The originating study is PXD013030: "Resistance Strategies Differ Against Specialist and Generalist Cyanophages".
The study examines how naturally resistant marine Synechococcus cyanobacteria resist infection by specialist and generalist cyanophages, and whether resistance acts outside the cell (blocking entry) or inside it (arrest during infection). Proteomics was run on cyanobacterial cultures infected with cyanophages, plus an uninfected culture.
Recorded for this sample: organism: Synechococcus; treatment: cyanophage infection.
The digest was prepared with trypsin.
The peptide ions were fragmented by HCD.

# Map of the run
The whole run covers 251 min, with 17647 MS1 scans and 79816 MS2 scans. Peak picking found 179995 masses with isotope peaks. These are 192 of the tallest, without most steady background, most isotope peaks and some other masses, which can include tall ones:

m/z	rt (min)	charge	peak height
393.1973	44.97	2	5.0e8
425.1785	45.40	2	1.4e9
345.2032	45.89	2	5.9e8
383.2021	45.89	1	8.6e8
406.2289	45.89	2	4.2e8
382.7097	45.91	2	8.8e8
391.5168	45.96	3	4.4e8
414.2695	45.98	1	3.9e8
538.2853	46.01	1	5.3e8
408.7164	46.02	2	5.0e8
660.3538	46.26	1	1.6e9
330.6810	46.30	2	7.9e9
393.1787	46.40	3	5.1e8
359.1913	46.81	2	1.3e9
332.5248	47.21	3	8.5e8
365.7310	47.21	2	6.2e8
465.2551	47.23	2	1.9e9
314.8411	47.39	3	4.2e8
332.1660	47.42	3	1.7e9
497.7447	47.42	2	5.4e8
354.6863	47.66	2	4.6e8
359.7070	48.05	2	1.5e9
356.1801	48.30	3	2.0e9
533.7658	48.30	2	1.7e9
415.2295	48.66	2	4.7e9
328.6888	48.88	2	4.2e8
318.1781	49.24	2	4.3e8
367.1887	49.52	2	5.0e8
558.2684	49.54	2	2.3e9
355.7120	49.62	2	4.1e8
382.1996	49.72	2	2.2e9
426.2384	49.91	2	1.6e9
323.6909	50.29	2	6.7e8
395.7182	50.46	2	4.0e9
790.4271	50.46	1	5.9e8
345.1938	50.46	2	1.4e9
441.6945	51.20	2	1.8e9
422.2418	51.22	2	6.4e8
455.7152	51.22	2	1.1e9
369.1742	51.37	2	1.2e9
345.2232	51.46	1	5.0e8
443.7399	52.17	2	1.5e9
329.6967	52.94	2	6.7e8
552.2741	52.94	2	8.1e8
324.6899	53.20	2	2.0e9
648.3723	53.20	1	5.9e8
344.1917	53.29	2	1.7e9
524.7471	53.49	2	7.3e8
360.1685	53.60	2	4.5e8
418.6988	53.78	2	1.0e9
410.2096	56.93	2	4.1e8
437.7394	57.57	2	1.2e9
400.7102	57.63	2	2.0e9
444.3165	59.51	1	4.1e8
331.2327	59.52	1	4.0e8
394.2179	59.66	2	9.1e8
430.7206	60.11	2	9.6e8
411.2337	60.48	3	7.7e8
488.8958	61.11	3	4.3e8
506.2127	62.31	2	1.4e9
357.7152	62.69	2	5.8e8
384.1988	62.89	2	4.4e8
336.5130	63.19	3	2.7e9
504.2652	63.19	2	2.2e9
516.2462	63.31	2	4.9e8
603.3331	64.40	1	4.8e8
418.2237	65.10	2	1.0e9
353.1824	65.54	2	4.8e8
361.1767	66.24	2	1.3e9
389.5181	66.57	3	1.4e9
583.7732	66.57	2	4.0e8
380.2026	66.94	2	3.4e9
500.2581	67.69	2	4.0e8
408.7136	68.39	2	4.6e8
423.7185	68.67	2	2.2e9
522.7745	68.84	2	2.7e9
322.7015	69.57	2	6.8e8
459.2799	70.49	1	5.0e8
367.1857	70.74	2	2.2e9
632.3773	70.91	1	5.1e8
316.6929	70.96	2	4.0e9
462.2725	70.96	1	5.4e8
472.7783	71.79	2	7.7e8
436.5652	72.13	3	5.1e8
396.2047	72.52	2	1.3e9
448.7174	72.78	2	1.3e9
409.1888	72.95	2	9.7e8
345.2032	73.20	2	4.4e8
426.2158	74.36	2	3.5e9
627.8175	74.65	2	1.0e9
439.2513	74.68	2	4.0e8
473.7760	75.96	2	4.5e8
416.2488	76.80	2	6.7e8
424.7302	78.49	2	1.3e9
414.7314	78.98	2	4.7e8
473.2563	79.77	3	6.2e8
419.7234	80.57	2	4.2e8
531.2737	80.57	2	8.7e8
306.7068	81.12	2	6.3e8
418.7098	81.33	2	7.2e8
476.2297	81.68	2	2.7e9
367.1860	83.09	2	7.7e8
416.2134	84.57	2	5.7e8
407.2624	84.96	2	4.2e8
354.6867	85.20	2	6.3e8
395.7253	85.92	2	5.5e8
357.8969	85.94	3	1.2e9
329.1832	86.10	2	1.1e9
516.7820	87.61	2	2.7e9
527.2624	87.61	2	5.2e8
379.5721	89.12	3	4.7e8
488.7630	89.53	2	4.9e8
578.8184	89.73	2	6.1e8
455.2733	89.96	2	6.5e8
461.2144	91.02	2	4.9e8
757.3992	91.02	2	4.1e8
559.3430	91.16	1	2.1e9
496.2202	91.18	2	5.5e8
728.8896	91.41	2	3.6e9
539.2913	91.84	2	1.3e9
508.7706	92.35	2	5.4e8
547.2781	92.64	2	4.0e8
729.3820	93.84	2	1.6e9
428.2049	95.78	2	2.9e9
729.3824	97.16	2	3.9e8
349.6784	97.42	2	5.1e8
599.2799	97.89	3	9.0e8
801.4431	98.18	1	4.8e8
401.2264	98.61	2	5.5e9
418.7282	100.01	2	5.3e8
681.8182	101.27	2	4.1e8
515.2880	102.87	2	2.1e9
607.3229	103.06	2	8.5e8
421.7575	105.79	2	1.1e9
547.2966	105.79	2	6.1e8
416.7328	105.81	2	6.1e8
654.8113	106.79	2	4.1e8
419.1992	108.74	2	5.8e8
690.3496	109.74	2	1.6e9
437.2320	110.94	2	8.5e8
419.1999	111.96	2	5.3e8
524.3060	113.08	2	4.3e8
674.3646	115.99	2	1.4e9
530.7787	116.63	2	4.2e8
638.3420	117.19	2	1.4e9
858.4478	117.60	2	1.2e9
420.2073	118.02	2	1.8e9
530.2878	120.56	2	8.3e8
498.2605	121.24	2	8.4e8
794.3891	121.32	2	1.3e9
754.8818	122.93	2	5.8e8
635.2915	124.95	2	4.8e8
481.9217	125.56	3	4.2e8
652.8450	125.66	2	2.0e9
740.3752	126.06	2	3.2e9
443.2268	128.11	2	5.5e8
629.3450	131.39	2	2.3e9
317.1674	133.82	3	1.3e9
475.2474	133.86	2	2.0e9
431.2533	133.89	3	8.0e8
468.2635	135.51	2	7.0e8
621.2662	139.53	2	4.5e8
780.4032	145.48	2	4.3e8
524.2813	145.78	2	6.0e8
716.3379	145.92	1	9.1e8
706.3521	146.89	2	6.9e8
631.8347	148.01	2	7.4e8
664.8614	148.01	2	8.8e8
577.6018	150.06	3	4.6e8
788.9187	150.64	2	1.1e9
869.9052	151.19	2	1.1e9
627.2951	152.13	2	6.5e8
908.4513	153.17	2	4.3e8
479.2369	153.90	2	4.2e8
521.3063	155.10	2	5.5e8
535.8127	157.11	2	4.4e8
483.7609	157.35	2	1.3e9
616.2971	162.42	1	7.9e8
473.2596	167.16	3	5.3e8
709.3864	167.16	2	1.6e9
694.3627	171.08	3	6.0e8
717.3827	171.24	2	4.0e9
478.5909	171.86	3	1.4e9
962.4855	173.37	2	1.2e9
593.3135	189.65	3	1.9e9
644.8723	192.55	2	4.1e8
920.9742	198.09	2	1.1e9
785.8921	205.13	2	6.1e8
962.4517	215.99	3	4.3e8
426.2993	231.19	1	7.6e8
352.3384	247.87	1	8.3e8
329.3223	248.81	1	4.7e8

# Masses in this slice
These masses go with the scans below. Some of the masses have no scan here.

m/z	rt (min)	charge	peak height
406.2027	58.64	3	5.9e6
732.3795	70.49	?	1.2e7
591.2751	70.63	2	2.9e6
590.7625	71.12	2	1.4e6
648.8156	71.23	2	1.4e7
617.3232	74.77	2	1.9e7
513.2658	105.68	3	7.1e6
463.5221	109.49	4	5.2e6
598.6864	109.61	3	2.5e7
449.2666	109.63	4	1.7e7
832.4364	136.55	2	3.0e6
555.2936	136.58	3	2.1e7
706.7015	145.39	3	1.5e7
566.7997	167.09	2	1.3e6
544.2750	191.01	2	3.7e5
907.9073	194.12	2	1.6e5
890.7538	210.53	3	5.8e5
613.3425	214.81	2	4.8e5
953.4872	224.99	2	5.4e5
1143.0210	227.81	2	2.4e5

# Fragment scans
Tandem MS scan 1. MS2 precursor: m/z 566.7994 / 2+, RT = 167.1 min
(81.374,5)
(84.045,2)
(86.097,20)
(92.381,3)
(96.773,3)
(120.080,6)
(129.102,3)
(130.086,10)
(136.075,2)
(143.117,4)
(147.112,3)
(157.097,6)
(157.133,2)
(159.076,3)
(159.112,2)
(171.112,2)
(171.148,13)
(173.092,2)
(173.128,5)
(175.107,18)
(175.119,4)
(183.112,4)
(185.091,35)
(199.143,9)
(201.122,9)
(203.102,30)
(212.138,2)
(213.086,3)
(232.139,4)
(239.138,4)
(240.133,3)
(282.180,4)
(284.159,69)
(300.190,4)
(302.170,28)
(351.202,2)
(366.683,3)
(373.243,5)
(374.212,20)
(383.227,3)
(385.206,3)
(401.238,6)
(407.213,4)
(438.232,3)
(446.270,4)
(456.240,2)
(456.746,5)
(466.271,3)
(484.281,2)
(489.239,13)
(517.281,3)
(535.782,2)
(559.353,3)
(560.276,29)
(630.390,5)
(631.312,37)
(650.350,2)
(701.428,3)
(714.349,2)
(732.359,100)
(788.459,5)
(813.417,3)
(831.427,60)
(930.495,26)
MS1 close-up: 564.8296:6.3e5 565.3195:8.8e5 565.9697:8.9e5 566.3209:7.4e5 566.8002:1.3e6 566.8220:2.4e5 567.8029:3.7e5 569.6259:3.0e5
Best match: TTVVTAADAAGR
Chance of being right: 0.99
Next best: none close
Fragment annotation: internal-VV-CO at 171.15, internal-TA at 173.09, internal-TV-CO at 173.13, a2 at 175.11, y1 at 175.12, internal-TV-H2O at 183.11, b2-H2O at 185.09, internal-VV at 199.14, internal-TV at 201.12, b2 at 203.10, y2 at 232.14, internal-TVV-H2O at 282.18, b3-H2O at 284.16, internal-TVV at 300.19, b3 at 302.17, y8++ at 366.68, a4 at 373.24, y4 at 374.21, b4-H2O at 383.23, b4 at 401.24, y9-H2O++ at 407.21, y10-H2O++ at 456.75, y5 at 489.24, y6 at 560.28, y7 at 631.31, y8-H2O at 714.35, y8 at 732.36, y9-H2O at 813.42, y9 at 831.43, y10 at 930.50

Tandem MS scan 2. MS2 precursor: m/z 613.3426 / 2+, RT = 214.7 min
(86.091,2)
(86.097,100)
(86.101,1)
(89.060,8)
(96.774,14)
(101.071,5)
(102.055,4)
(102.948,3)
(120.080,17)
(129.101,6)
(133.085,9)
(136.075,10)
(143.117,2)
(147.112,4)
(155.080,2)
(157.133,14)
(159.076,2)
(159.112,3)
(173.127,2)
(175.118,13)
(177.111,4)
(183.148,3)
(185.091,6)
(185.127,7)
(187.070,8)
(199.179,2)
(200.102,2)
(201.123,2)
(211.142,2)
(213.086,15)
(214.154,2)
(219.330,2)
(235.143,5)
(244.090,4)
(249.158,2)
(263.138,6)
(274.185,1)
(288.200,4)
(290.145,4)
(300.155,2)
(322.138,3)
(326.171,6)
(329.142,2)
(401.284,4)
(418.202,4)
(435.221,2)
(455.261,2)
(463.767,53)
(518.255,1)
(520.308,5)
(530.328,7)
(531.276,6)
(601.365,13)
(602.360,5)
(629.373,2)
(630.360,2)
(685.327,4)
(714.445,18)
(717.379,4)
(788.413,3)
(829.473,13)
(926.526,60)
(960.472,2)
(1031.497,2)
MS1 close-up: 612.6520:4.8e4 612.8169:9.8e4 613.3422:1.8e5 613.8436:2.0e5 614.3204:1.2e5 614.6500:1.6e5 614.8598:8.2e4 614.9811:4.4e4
Best match: ADIPDLAELIR
Chance of being right: 0.99
Next best: none close
Fragment annotation: imm L/I at 86.10, imm E at 102.06, internal-LA-CO at 157.13, a2 at 159.08, y1 at 175.12, internal-IP-CO at 183.15, internal-PD-CO at 185.09, internal-LA at 185.13, b2 at 187.07, internal-IP at 211.14, internal-PD at 213.09, y2 at 288.20, b3 at 300.16, internal-DIP at 326.17, y3 at 401.28, y8++ at 463.77, y9++ at 520.31, y4 at 530.33, y5 at 601.37, y6 at 714.45, y7 at 829.47, y8 at 926.53

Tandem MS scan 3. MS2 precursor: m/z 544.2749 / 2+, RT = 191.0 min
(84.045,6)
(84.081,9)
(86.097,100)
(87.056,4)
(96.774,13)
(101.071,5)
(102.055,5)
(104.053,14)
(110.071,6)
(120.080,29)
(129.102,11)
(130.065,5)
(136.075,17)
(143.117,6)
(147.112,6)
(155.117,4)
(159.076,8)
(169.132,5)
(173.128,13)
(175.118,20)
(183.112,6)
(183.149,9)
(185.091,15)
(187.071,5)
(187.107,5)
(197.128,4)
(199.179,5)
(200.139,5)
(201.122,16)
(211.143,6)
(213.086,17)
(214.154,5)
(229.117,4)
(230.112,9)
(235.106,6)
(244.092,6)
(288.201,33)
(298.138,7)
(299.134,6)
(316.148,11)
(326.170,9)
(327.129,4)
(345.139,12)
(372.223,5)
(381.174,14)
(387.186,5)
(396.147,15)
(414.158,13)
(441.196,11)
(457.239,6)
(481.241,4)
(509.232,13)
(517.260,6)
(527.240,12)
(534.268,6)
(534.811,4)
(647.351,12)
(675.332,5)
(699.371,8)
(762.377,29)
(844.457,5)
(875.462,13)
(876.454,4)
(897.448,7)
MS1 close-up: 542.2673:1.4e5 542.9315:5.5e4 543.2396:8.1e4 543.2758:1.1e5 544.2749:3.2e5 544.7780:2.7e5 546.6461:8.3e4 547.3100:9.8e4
Best match: DPLDLMDIR
Chance of being right: 0.99
Next best: none close
Fragment annotation: imm L/I at 86.10, imm M at 104.05, y1 at 175.12, internal-PL-CO at 183.15, a2 at 185.09, internal-LD-CO at 201.12, internal-PL at 211.14, b2 at 213.09, internal-LD at 229.12, y2 at 288.20, b3 at 326.17, b4 at 441.20, y4 at 534.27, y5 at 647.35, y6 at 762.38, y7 at 875.46

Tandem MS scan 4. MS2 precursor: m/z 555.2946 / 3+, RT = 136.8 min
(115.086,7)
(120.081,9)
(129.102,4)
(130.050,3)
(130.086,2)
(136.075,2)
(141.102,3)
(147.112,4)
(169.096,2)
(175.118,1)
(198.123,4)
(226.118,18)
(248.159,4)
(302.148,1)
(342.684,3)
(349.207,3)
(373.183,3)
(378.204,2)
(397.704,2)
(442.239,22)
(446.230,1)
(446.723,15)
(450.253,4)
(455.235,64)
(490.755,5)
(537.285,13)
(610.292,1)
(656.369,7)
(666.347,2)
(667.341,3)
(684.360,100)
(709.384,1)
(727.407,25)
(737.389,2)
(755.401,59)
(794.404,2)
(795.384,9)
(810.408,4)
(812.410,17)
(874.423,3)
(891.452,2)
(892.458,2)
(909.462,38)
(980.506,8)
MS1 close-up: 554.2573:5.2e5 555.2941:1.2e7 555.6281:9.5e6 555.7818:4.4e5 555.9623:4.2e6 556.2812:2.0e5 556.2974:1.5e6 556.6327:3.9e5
Best match: RLGDLEAPQFSTTTK
Chance of being right: 0.99
Next best: none close
Fragment annotation: imm F at 120.08, y1-H2O at 129.10, y1-NH3 at 130.09, internal-AP-CO at 141.10, y1 at 147.11, internal-AP at 169.10, internal-PQ-CO at 198.12, internal-PQ at 226.12, y2 at 248.16, b6++ at 342.68, y3 at 349.21, internal-PQF at 373.18, b7++ at 378.20, y7-H2O++ at 397.70, b4 at 442.24, y8-H2O++ at 446.23, y8-NH3++ at 446.72, y4 at 450.25, y8++ at 455.24, b9++ at 490.76, y5 at 537.29, a6 at 656.37, b6-H2O at 666.35, b6-NH3 at 667.34, b6 at 684.36, a7 at 727.41, b7-H2O at 737.39, b7 at 755.40, y7-H2O at 794.40, y7-NH3 at 795.38, y7 at 812.41, y8-H2O at 891.45, y8 at 909.46, b9 at 980.51

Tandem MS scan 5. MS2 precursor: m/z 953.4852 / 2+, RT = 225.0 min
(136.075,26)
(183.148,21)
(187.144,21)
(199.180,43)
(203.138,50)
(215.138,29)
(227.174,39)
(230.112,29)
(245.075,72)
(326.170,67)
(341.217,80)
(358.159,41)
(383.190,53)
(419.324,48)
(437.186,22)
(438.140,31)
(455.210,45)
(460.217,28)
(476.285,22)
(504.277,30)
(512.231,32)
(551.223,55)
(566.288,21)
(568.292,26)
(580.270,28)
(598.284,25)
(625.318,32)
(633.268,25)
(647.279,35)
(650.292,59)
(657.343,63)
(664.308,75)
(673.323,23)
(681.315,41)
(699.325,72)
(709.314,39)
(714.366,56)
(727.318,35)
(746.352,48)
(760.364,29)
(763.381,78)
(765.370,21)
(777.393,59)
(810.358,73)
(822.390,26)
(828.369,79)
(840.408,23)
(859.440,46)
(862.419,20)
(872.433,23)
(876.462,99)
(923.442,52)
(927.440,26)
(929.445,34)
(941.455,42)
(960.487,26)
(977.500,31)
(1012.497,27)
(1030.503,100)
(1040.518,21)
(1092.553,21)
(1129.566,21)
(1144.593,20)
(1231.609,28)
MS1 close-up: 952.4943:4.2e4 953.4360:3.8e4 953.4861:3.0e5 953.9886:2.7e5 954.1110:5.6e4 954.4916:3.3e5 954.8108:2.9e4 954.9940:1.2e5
Best match: LINYC(cam)LVTGGTGPLDELA
Chance of being right: 0.99
Next best: none close
Fragment annotation: imm Y at 136.08, a2 at 199.18, y2 at 203.14, b2 at 227.17, internal-PLD at 326.17, b3 at 341.22, internal-LDE at 358.16, internal-GPLD at 383.19, internal-YC(cam)L at 437.19, internal-NYC(cam) at 438.14, internal-PLDE at 455.21, a4 at 476.29, b4 at 504.28, internal-INYC(cam) at 551.22, internal-PLDEL at 568.29, b5-NH3 at 647.28, y6 at 657.34, b5 at 664.31, y7 at 714.37, b6-NH3 at 760.36, b6 at 777.39, b7-NH3 at 859.44, y9 at 872.43, b7 at 876.46, y10 at 929.45, b8-NH3 at 960.49, b8 at 977.50, y11-H2O at 1012.50, y11 at 1030.50, y12 at 1129.57, b12-H2O at 1231.61

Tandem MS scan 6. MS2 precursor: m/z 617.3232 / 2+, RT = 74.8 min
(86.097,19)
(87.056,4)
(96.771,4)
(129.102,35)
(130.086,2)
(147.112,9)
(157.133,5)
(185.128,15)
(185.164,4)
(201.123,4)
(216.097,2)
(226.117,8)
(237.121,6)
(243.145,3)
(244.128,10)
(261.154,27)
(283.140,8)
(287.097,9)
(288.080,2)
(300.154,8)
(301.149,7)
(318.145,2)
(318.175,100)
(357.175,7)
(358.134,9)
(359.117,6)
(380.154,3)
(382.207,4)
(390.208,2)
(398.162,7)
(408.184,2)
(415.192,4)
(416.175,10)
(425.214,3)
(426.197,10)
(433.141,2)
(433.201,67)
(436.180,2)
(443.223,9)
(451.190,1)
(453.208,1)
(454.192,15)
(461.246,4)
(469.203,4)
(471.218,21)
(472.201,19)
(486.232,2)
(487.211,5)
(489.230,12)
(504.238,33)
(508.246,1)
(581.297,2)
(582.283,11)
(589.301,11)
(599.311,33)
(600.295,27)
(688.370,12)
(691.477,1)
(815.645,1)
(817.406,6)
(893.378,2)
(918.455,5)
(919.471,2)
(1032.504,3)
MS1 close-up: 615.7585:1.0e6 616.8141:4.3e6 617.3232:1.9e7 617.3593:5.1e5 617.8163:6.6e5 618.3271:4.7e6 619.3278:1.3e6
Best match: unassigned

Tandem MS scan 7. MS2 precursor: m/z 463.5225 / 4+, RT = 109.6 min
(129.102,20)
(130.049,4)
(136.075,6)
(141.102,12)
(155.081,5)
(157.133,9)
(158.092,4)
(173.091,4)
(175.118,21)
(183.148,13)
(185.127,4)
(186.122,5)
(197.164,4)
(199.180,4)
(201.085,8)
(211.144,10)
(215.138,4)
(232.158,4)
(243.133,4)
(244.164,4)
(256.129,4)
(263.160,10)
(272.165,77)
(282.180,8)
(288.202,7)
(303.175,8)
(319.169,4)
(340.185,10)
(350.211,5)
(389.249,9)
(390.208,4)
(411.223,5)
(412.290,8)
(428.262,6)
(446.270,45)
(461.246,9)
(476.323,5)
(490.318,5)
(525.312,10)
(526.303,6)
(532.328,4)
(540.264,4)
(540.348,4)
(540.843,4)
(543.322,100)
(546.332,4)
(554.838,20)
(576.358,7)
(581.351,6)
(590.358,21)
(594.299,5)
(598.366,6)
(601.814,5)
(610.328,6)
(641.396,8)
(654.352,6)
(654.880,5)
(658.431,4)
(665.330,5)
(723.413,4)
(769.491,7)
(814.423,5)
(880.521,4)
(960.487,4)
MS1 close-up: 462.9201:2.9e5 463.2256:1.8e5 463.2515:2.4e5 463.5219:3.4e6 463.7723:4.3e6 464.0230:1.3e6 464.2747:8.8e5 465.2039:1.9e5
Best match: (cam)-KLIGATKPLEAEPGTIR
Chance of being right: 0.55
Next best: K(cam)LIGATKPLEAEPGTIR (0.15)
Fragment annotation, taking the likeliest candidate: b2-H2O++ at 141.10, internal-PG at 155.08, y1-NH3 at 158.09, internal-AT at 173.09, y1 at 175.12, internal-PL-CO at 183.15, b1 at 186.12, internal-EA at 201.09, internal-PL at 211.14, internal-TI at 215.14, internal-LE at 243.13, internal-PGT at 256.13, y5-H2O++ at 263.16, y5++ at 272.17, b2-NH3 at 282.18, y2 at 288.20, internal-PLE at 340.19, y3 at 389.25, internal-PLEA at 411.22, b3 at 412.29, y4-H2O at 428.26, y4 at 446.27, b9++ at 490.32, y5-H2O at 525.31, internal-PLEAE at 540.26, b5 at 540.35, y5 at 543.32, b10++ at 554.84, b11-H2O++ at 581.35, b11++ at 590.36, b6 at 641.40, y6-H2O at 654.35, b12++ at 654.88, b7 at 769.49

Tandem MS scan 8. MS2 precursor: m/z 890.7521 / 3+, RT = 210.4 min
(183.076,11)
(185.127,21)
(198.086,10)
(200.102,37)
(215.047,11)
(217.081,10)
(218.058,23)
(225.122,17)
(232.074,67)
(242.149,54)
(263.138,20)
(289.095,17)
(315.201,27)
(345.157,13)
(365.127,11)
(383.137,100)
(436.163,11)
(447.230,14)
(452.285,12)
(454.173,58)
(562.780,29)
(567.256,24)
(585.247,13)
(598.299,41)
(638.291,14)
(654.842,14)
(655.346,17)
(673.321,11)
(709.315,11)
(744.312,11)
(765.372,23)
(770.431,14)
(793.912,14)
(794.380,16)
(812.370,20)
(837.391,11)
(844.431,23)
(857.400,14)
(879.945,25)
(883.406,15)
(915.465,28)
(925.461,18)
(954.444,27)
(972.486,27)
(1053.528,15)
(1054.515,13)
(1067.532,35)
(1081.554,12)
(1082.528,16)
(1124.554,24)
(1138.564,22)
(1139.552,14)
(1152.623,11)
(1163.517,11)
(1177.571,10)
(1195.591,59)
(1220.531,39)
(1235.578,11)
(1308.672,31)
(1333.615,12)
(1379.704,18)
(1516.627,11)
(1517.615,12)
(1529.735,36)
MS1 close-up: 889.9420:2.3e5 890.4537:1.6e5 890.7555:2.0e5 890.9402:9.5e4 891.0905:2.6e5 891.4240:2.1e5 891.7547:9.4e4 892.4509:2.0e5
Best match: unknown

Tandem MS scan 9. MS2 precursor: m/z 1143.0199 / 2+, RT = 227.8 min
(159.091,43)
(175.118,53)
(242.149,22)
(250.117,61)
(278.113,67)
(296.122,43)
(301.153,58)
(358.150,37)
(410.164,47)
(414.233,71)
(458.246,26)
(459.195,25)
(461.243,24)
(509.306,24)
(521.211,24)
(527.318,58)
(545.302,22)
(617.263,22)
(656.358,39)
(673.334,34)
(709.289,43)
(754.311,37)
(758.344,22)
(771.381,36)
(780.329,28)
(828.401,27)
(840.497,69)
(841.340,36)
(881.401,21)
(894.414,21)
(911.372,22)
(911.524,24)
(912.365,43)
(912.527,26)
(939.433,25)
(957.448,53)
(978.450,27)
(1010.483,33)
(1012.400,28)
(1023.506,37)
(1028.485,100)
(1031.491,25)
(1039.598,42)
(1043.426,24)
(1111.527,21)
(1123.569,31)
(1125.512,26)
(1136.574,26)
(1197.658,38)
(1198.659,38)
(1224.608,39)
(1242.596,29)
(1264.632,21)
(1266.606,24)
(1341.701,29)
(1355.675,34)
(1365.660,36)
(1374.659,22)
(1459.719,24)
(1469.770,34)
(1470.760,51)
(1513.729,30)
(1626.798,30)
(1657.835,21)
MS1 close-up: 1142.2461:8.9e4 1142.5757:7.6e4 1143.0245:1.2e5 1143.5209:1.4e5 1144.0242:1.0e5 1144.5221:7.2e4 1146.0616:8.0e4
Best match: TAQLLEDGEALTMASTGWNYGG
Chance of being right: 0.99
Next best: none close
Fragment annotation: imm W at 159.09, y3-H2O at 278.11, y3 at 296.12, b3 at 301.15, internal-GWN at 358.15, y4 at 410.16, b4 at 414.23, internal-TGWN at 459.20, b5-H2O at 509.31, internal-GWNY at 521.21, b5 at 527.32, b6 at 656.36, y7 at 754.31, b7 at 771.38, b8 at 828.40, y8 at 841.34, b9-H2O at 939.43, b9 at 957.45, b10 at 1028.49, y10 at 1043.43, b12-H2O at 1224.61
Likely interfering peptide: TDLHDALQGSDLVFIAAGMGGGTGTGAAPVVAEVAR (3+, m/z 1142.25): y1 at 175.12, y5 at 545.30, y9 at 911.52, y13 at 1197.66, b13 at 1365.66, y17 at 1469.77

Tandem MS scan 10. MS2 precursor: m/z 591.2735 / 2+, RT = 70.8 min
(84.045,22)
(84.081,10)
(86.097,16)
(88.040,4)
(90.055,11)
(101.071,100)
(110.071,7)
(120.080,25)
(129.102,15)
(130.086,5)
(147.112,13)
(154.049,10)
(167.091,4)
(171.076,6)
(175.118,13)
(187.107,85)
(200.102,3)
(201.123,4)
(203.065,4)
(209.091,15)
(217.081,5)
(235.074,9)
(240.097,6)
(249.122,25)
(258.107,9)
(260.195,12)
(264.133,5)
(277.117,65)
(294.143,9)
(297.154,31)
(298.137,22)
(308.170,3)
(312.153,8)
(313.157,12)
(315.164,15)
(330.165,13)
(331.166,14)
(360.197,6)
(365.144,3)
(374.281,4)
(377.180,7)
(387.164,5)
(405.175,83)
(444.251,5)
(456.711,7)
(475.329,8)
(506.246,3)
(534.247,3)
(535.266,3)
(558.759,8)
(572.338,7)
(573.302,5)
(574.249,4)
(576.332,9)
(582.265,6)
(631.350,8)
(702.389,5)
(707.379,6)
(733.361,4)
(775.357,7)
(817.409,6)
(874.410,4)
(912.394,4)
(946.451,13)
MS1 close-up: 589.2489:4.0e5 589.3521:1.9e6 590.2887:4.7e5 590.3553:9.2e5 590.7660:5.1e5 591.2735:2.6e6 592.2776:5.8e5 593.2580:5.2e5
Best match: SM(ox)EDASALGQR via the M+1 peak
Chance of being right: 0.60
Next best: none close
Fragment annotation: imm E-H2O at 84.05, imm L/I at 86.10, imm D at 88.04, imm Q at 101.07, b2-CH4SO at 171.08, y1 at 175.12, b2 at 235.07, y3 at 360.20, y6 at 631.35, y7 at 702.39, y8 at 817.41, y9 at 946.45

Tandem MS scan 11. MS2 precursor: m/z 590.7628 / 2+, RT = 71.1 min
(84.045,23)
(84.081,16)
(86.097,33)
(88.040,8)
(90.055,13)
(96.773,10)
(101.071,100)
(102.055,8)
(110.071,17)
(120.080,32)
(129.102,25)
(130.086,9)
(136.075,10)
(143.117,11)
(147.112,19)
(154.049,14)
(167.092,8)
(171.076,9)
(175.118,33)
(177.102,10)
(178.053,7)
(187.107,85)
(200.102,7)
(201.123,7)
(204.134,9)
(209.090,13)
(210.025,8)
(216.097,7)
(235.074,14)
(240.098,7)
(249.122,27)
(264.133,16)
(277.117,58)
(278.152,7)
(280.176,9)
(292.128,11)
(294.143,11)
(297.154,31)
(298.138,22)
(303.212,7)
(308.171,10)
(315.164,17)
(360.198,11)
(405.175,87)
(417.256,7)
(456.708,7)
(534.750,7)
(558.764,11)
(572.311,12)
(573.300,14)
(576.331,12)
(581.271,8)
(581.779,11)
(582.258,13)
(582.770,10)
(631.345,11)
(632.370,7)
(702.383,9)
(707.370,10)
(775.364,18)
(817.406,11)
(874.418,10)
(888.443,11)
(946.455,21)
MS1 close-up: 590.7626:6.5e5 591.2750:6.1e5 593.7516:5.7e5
Best match: SM(ox)EDASALGQR
Chance of being right: 0.90
Next best: none close
Fragment annotation: imm E-H2O at 84.05, imm L/I at 86.10, imm D at 88.04, imm Q at 101.07, imm E at 102.06, b2-CH4SO at 171.08, y1 at 175.12, b2 at 235.07, y3 at 360.20, precursor-CH4SO++ at 558.76, precursor-NH3++ at 582.26, y6 at 631.35, y7 at 702.38, y8 at 817.41, y9 at 946.46

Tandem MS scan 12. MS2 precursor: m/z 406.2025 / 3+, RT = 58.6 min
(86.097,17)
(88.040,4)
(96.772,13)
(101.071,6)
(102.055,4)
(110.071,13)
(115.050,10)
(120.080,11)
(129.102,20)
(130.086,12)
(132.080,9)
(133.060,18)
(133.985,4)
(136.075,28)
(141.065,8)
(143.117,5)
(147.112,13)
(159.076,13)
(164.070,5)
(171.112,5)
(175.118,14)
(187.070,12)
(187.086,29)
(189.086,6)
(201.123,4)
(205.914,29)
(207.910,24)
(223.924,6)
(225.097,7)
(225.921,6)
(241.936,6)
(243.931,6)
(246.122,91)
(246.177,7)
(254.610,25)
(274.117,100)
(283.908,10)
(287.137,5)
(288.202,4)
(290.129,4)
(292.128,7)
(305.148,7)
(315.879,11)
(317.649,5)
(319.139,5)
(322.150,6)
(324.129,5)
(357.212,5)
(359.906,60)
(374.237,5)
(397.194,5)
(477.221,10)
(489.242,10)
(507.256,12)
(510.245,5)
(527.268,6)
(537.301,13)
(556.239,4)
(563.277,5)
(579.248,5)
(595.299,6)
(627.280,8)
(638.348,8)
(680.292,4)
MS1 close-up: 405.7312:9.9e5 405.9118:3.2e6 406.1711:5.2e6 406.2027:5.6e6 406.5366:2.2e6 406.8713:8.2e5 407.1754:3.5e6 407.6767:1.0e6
Best match: PSHADATYQVK
Chance of being right: 0.99
Next best: none close
Fragment annotation: imm D at 88.04, imm Q at 101.07, imm H at 110.07, y1-H2O at 129.10, y1-NH3 at 130.09, imm Y at 136.08, y1 at 147.11, y2 at 246.18, b5++ at 254.61, b6++ at 290.13, b3 at 322.15, y3-NH3 at 357.21, y3 at 374.24, y4 at 537.30, b6 at 579.25, y5 at 638.35, b7 at 680.29

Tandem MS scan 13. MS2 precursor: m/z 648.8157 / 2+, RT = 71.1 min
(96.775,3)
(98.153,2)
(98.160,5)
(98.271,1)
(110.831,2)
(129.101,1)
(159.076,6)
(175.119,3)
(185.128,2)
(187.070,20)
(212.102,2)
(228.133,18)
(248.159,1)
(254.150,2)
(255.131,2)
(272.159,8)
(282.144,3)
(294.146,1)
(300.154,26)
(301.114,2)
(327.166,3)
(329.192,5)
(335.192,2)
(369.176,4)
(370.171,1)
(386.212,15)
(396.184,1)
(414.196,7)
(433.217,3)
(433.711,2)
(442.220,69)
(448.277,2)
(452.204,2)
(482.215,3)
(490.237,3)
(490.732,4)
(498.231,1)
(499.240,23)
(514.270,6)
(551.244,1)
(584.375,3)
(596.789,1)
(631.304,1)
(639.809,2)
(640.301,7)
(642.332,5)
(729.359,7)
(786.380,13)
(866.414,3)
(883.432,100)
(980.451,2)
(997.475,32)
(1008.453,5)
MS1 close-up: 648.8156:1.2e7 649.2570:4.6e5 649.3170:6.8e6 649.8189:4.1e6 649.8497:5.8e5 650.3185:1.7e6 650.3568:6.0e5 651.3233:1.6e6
Best match: DAINPGSQQGPGR
Chance of being right: 0.99
Next best: none close
Fragment annotation: a2 at 159.08, y1 at 175.12, internal-AI at 185.13, b2 at 187.07, internal-NP at 212.10, internal-IN at 228.13, a3 at 272.16, b3-H2O at 282.14, b3 at 300.15, y3 at 329.19, internal-PGSQ at 370.17, y4 at 386.21, b4-H2O at 396.18, b4 at 414.20, y9-H2O++ at 433.22, y9-NH3++ at 433.71, y9++ at 442.22, y10-H2O++ at 490.24, y10-NH3++ at 490.73, internal-PGSQQ at 498.23, y10++ at 499.24, y5 at 514.27, b6-NH3 at 551.24, precursor-H2O++ at 639.81, precursor-NH3++ at 640.30, y6 at 642.33, y7 at 729.36, y8 at 786.38, y9-NH3 at 866.41, y9 at 883.43, y10-NH3 at 980.45, y10 at 997.48

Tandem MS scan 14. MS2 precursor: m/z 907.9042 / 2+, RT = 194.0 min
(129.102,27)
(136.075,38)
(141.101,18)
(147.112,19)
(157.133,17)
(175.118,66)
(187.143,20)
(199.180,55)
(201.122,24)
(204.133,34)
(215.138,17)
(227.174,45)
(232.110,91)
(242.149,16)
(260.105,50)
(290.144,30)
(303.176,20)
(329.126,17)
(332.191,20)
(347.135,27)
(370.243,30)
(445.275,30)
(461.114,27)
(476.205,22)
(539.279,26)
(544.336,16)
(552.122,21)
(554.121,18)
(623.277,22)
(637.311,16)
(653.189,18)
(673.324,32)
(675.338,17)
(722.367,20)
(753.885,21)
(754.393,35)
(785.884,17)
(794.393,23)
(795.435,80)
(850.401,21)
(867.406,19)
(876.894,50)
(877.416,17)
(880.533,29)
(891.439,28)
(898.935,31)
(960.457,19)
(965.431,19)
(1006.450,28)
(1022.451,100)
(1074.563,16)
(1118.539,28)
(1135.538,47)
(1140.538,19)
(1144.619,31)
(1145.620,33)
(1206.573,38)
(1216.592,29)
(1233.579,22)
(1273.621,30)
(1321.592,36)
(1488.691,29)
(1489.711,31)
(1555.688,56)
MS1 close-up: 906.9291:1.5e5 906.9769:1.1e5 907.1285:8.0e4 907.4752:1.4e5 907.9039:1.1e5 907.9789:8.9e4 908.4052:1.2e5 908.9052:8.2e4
Best match: C(cam)VSFDALGDQVFADDR
Chance of being right: 0.99
Next best: none close
Fragment annotation: y1 at 175.12, a2 at 232.11, internal-ALG at 242.15, b2 at 260.11, y2 at 290.14, b3-H2O at 329.13, b3 at 347.14, y4 at 476.21, y5 at 623.28, y7 at 850.40, y8 at 965.43, y9 at 1022.45, y10 at 1135.54, y11 at 1206.57, y12 at 1321.59, y14 at 1555.69

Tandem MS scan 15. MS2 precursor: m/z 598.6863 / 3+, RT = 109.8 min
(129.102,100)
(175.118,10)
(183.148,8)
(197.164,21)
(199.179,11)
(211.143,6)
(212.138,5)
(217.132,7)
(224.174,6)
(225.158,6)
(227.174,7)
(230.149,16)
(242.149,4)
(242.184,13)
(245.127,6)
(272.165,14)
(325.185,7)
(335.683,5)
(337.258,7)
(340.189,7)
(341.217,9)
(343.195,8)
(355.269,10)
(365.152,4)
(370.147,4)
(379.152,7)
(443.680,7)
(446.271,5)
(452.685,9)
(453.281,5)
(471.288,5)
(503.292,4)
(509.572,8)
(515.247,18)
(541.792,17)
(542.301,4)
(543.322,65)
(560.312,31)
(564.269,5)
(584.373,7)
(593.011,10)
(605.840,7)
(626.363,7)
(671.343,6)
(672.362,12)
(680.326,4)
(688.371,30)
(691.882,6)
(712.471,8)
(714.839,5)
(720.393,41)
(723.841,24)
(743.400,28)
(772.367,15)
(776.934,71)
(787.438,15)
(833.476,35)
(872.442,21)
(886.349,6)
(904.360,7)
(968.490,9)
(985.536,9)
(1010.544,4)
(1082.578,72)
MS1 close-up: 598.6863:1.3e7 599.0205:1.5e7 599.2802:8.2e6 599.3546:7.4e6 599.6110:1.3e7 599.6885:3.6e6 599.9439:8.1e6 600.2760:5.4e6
Best match: KLIGATKPLEAEPGTIR
Chance of being right: 0.99
Next best: none close
Fragment annotation: y1 at 175.12, internal-PL-CO at 183.15, internal-LI-CO at 199.18, internal-PL at 211.14, internal-TK-H2O at 212.14, b2-H2O at 224.17, b2-NH3 at 225.16, internal-LI at 227.17, internal-TK at 230.15, internal-IGA at 242.15, b2 at 242.18, y5++ at 272.17, b3-H2O at 337.26, internal-IGAT at 343.20, b3 at 355.27, y4 at 446.27, y10++ at 541.79, y5 at 543.32, b6 at 584.37, precursor-NH3+++ at 593.01, y11++ at 605.84, b12++ at 626.36, y6 at 672.36, y13++ at 691.88, b7 at 712.47, y14++ at 720.39, y7 at 743.40, y15++ at 776.93, y16++ at 833.48, y8 at 872.44, y10 at 1082.58

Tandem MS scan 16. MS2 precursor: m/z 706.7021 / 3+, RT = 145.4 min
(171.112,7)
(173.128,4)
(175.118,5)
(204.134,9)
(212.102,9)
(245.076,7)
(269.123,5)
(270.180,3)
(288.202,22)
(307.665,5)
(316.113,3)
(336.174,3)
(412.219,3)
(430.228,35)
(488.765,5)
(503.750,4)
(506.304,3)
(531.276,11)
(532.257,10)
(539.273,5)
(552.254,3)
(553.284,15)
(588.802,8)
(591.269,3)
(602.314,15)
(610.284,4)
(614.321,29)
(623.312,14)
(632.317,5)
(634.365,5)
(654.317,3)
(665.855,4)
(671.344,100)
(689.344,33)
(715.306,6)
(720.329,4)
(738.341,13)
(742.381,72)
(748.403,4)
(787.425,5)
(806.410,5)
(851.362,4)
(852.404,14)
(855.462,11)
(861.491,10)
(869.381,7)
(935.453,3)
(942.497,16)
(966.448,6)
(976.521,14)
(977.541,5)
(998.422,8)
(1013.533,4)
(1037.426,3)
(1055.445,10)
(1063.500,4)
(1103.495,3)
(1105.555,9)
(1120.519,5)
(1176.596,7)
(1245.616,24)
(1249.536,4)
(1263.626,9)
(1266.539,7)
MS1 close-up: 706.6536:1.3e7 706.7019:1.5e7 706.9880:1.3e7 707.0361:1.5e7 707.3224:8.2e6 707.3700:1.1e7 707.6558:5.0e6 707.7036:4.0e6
Best match: AVVVHGAGGLDEASLAGPNDLR
Chance of being right: 0.99
Next best: none close
Fragment annotation: b2 at 171.11, y1 at 175.12, internal-PN at 212.10, internal-DE at 245.08, internal-GPN at 269.12, b3 at 270.18, y2 at 288.20, y5++ at 307.67, internal-DEA at 316.11, y6++ at 336.17, b11++ at 488.77, b5 at 506.30, b12++ at 553.28, b13++ at 588.80, y5 at 614.32, b14-H2O++ at 623.31, b14++ at 632.32, b7 at 634.37, y6-NH3 at 654.32, y6 at 671.34, y7 at 742.38, b9 at 748.40, y8 at 855.46, b10 at 861.49, y9 at 942.50, b11 at 976.52, y10 at 1013.53, b12 at 1105.56, b13 at 1176.60, b14-H2O at 1245.62, b14 at 1263.63
Likely interfering peptide: FPYTTQMEGPNYSATPEGK (3+, m/z 706.65): y2 at 204.13, y4 at 430.23, y5 at 531.28, y6 at 602.31, b5 at 610.28, y7 at 689.34, b6 at 738.34, y8 at 852.40, b7 at 869.38, y9 at 966.45, b8 at 998.42, b9 at 1055.45, y10 at 1063.50, y11 at 1120.52, b11 at 1266.54

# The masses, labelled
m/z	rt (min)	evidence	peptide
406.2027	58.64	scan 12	PSHADATYQVK
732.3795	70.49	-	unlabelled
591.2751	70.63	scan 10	SM(ox)EDASALGQR via the M+1 peak (uncertain)
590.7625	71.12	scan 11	SM(ox)EDASALGQR
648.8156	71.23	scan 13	DAINPGSQQGPGR
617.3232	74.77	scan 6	unlabelled
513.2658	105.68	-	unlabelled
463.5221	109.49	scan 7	(cam)-KLIGATKPLEAEPGTIR (uncertain)
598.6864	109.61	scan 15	KLIGATKPLEAEPGTIR
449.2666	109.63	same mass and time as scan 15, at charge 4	KLIGATKPLEAEPGTIR
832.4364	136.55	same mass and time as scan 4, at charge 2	RLGDLEAPQFSTTTK
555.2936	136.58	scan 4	RLGDLEAPQFSTTTK
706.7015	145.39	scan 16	AVVVHGAGGLDEASLAGPNDLR
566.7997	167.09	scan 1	TTVVTAADAAGR
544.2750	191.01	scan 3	DPLDLMDIR
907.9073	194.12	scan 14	C(cam)VSFDALGDQVFADDR
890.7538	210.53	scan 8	unlabelled
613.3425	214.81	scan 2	ADIPDLAELIR
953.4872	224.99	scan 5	LINYC(cam)LVTGGTGPLDELA
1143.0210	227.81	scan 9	TAQLLEDGEALTMASTGWNYGG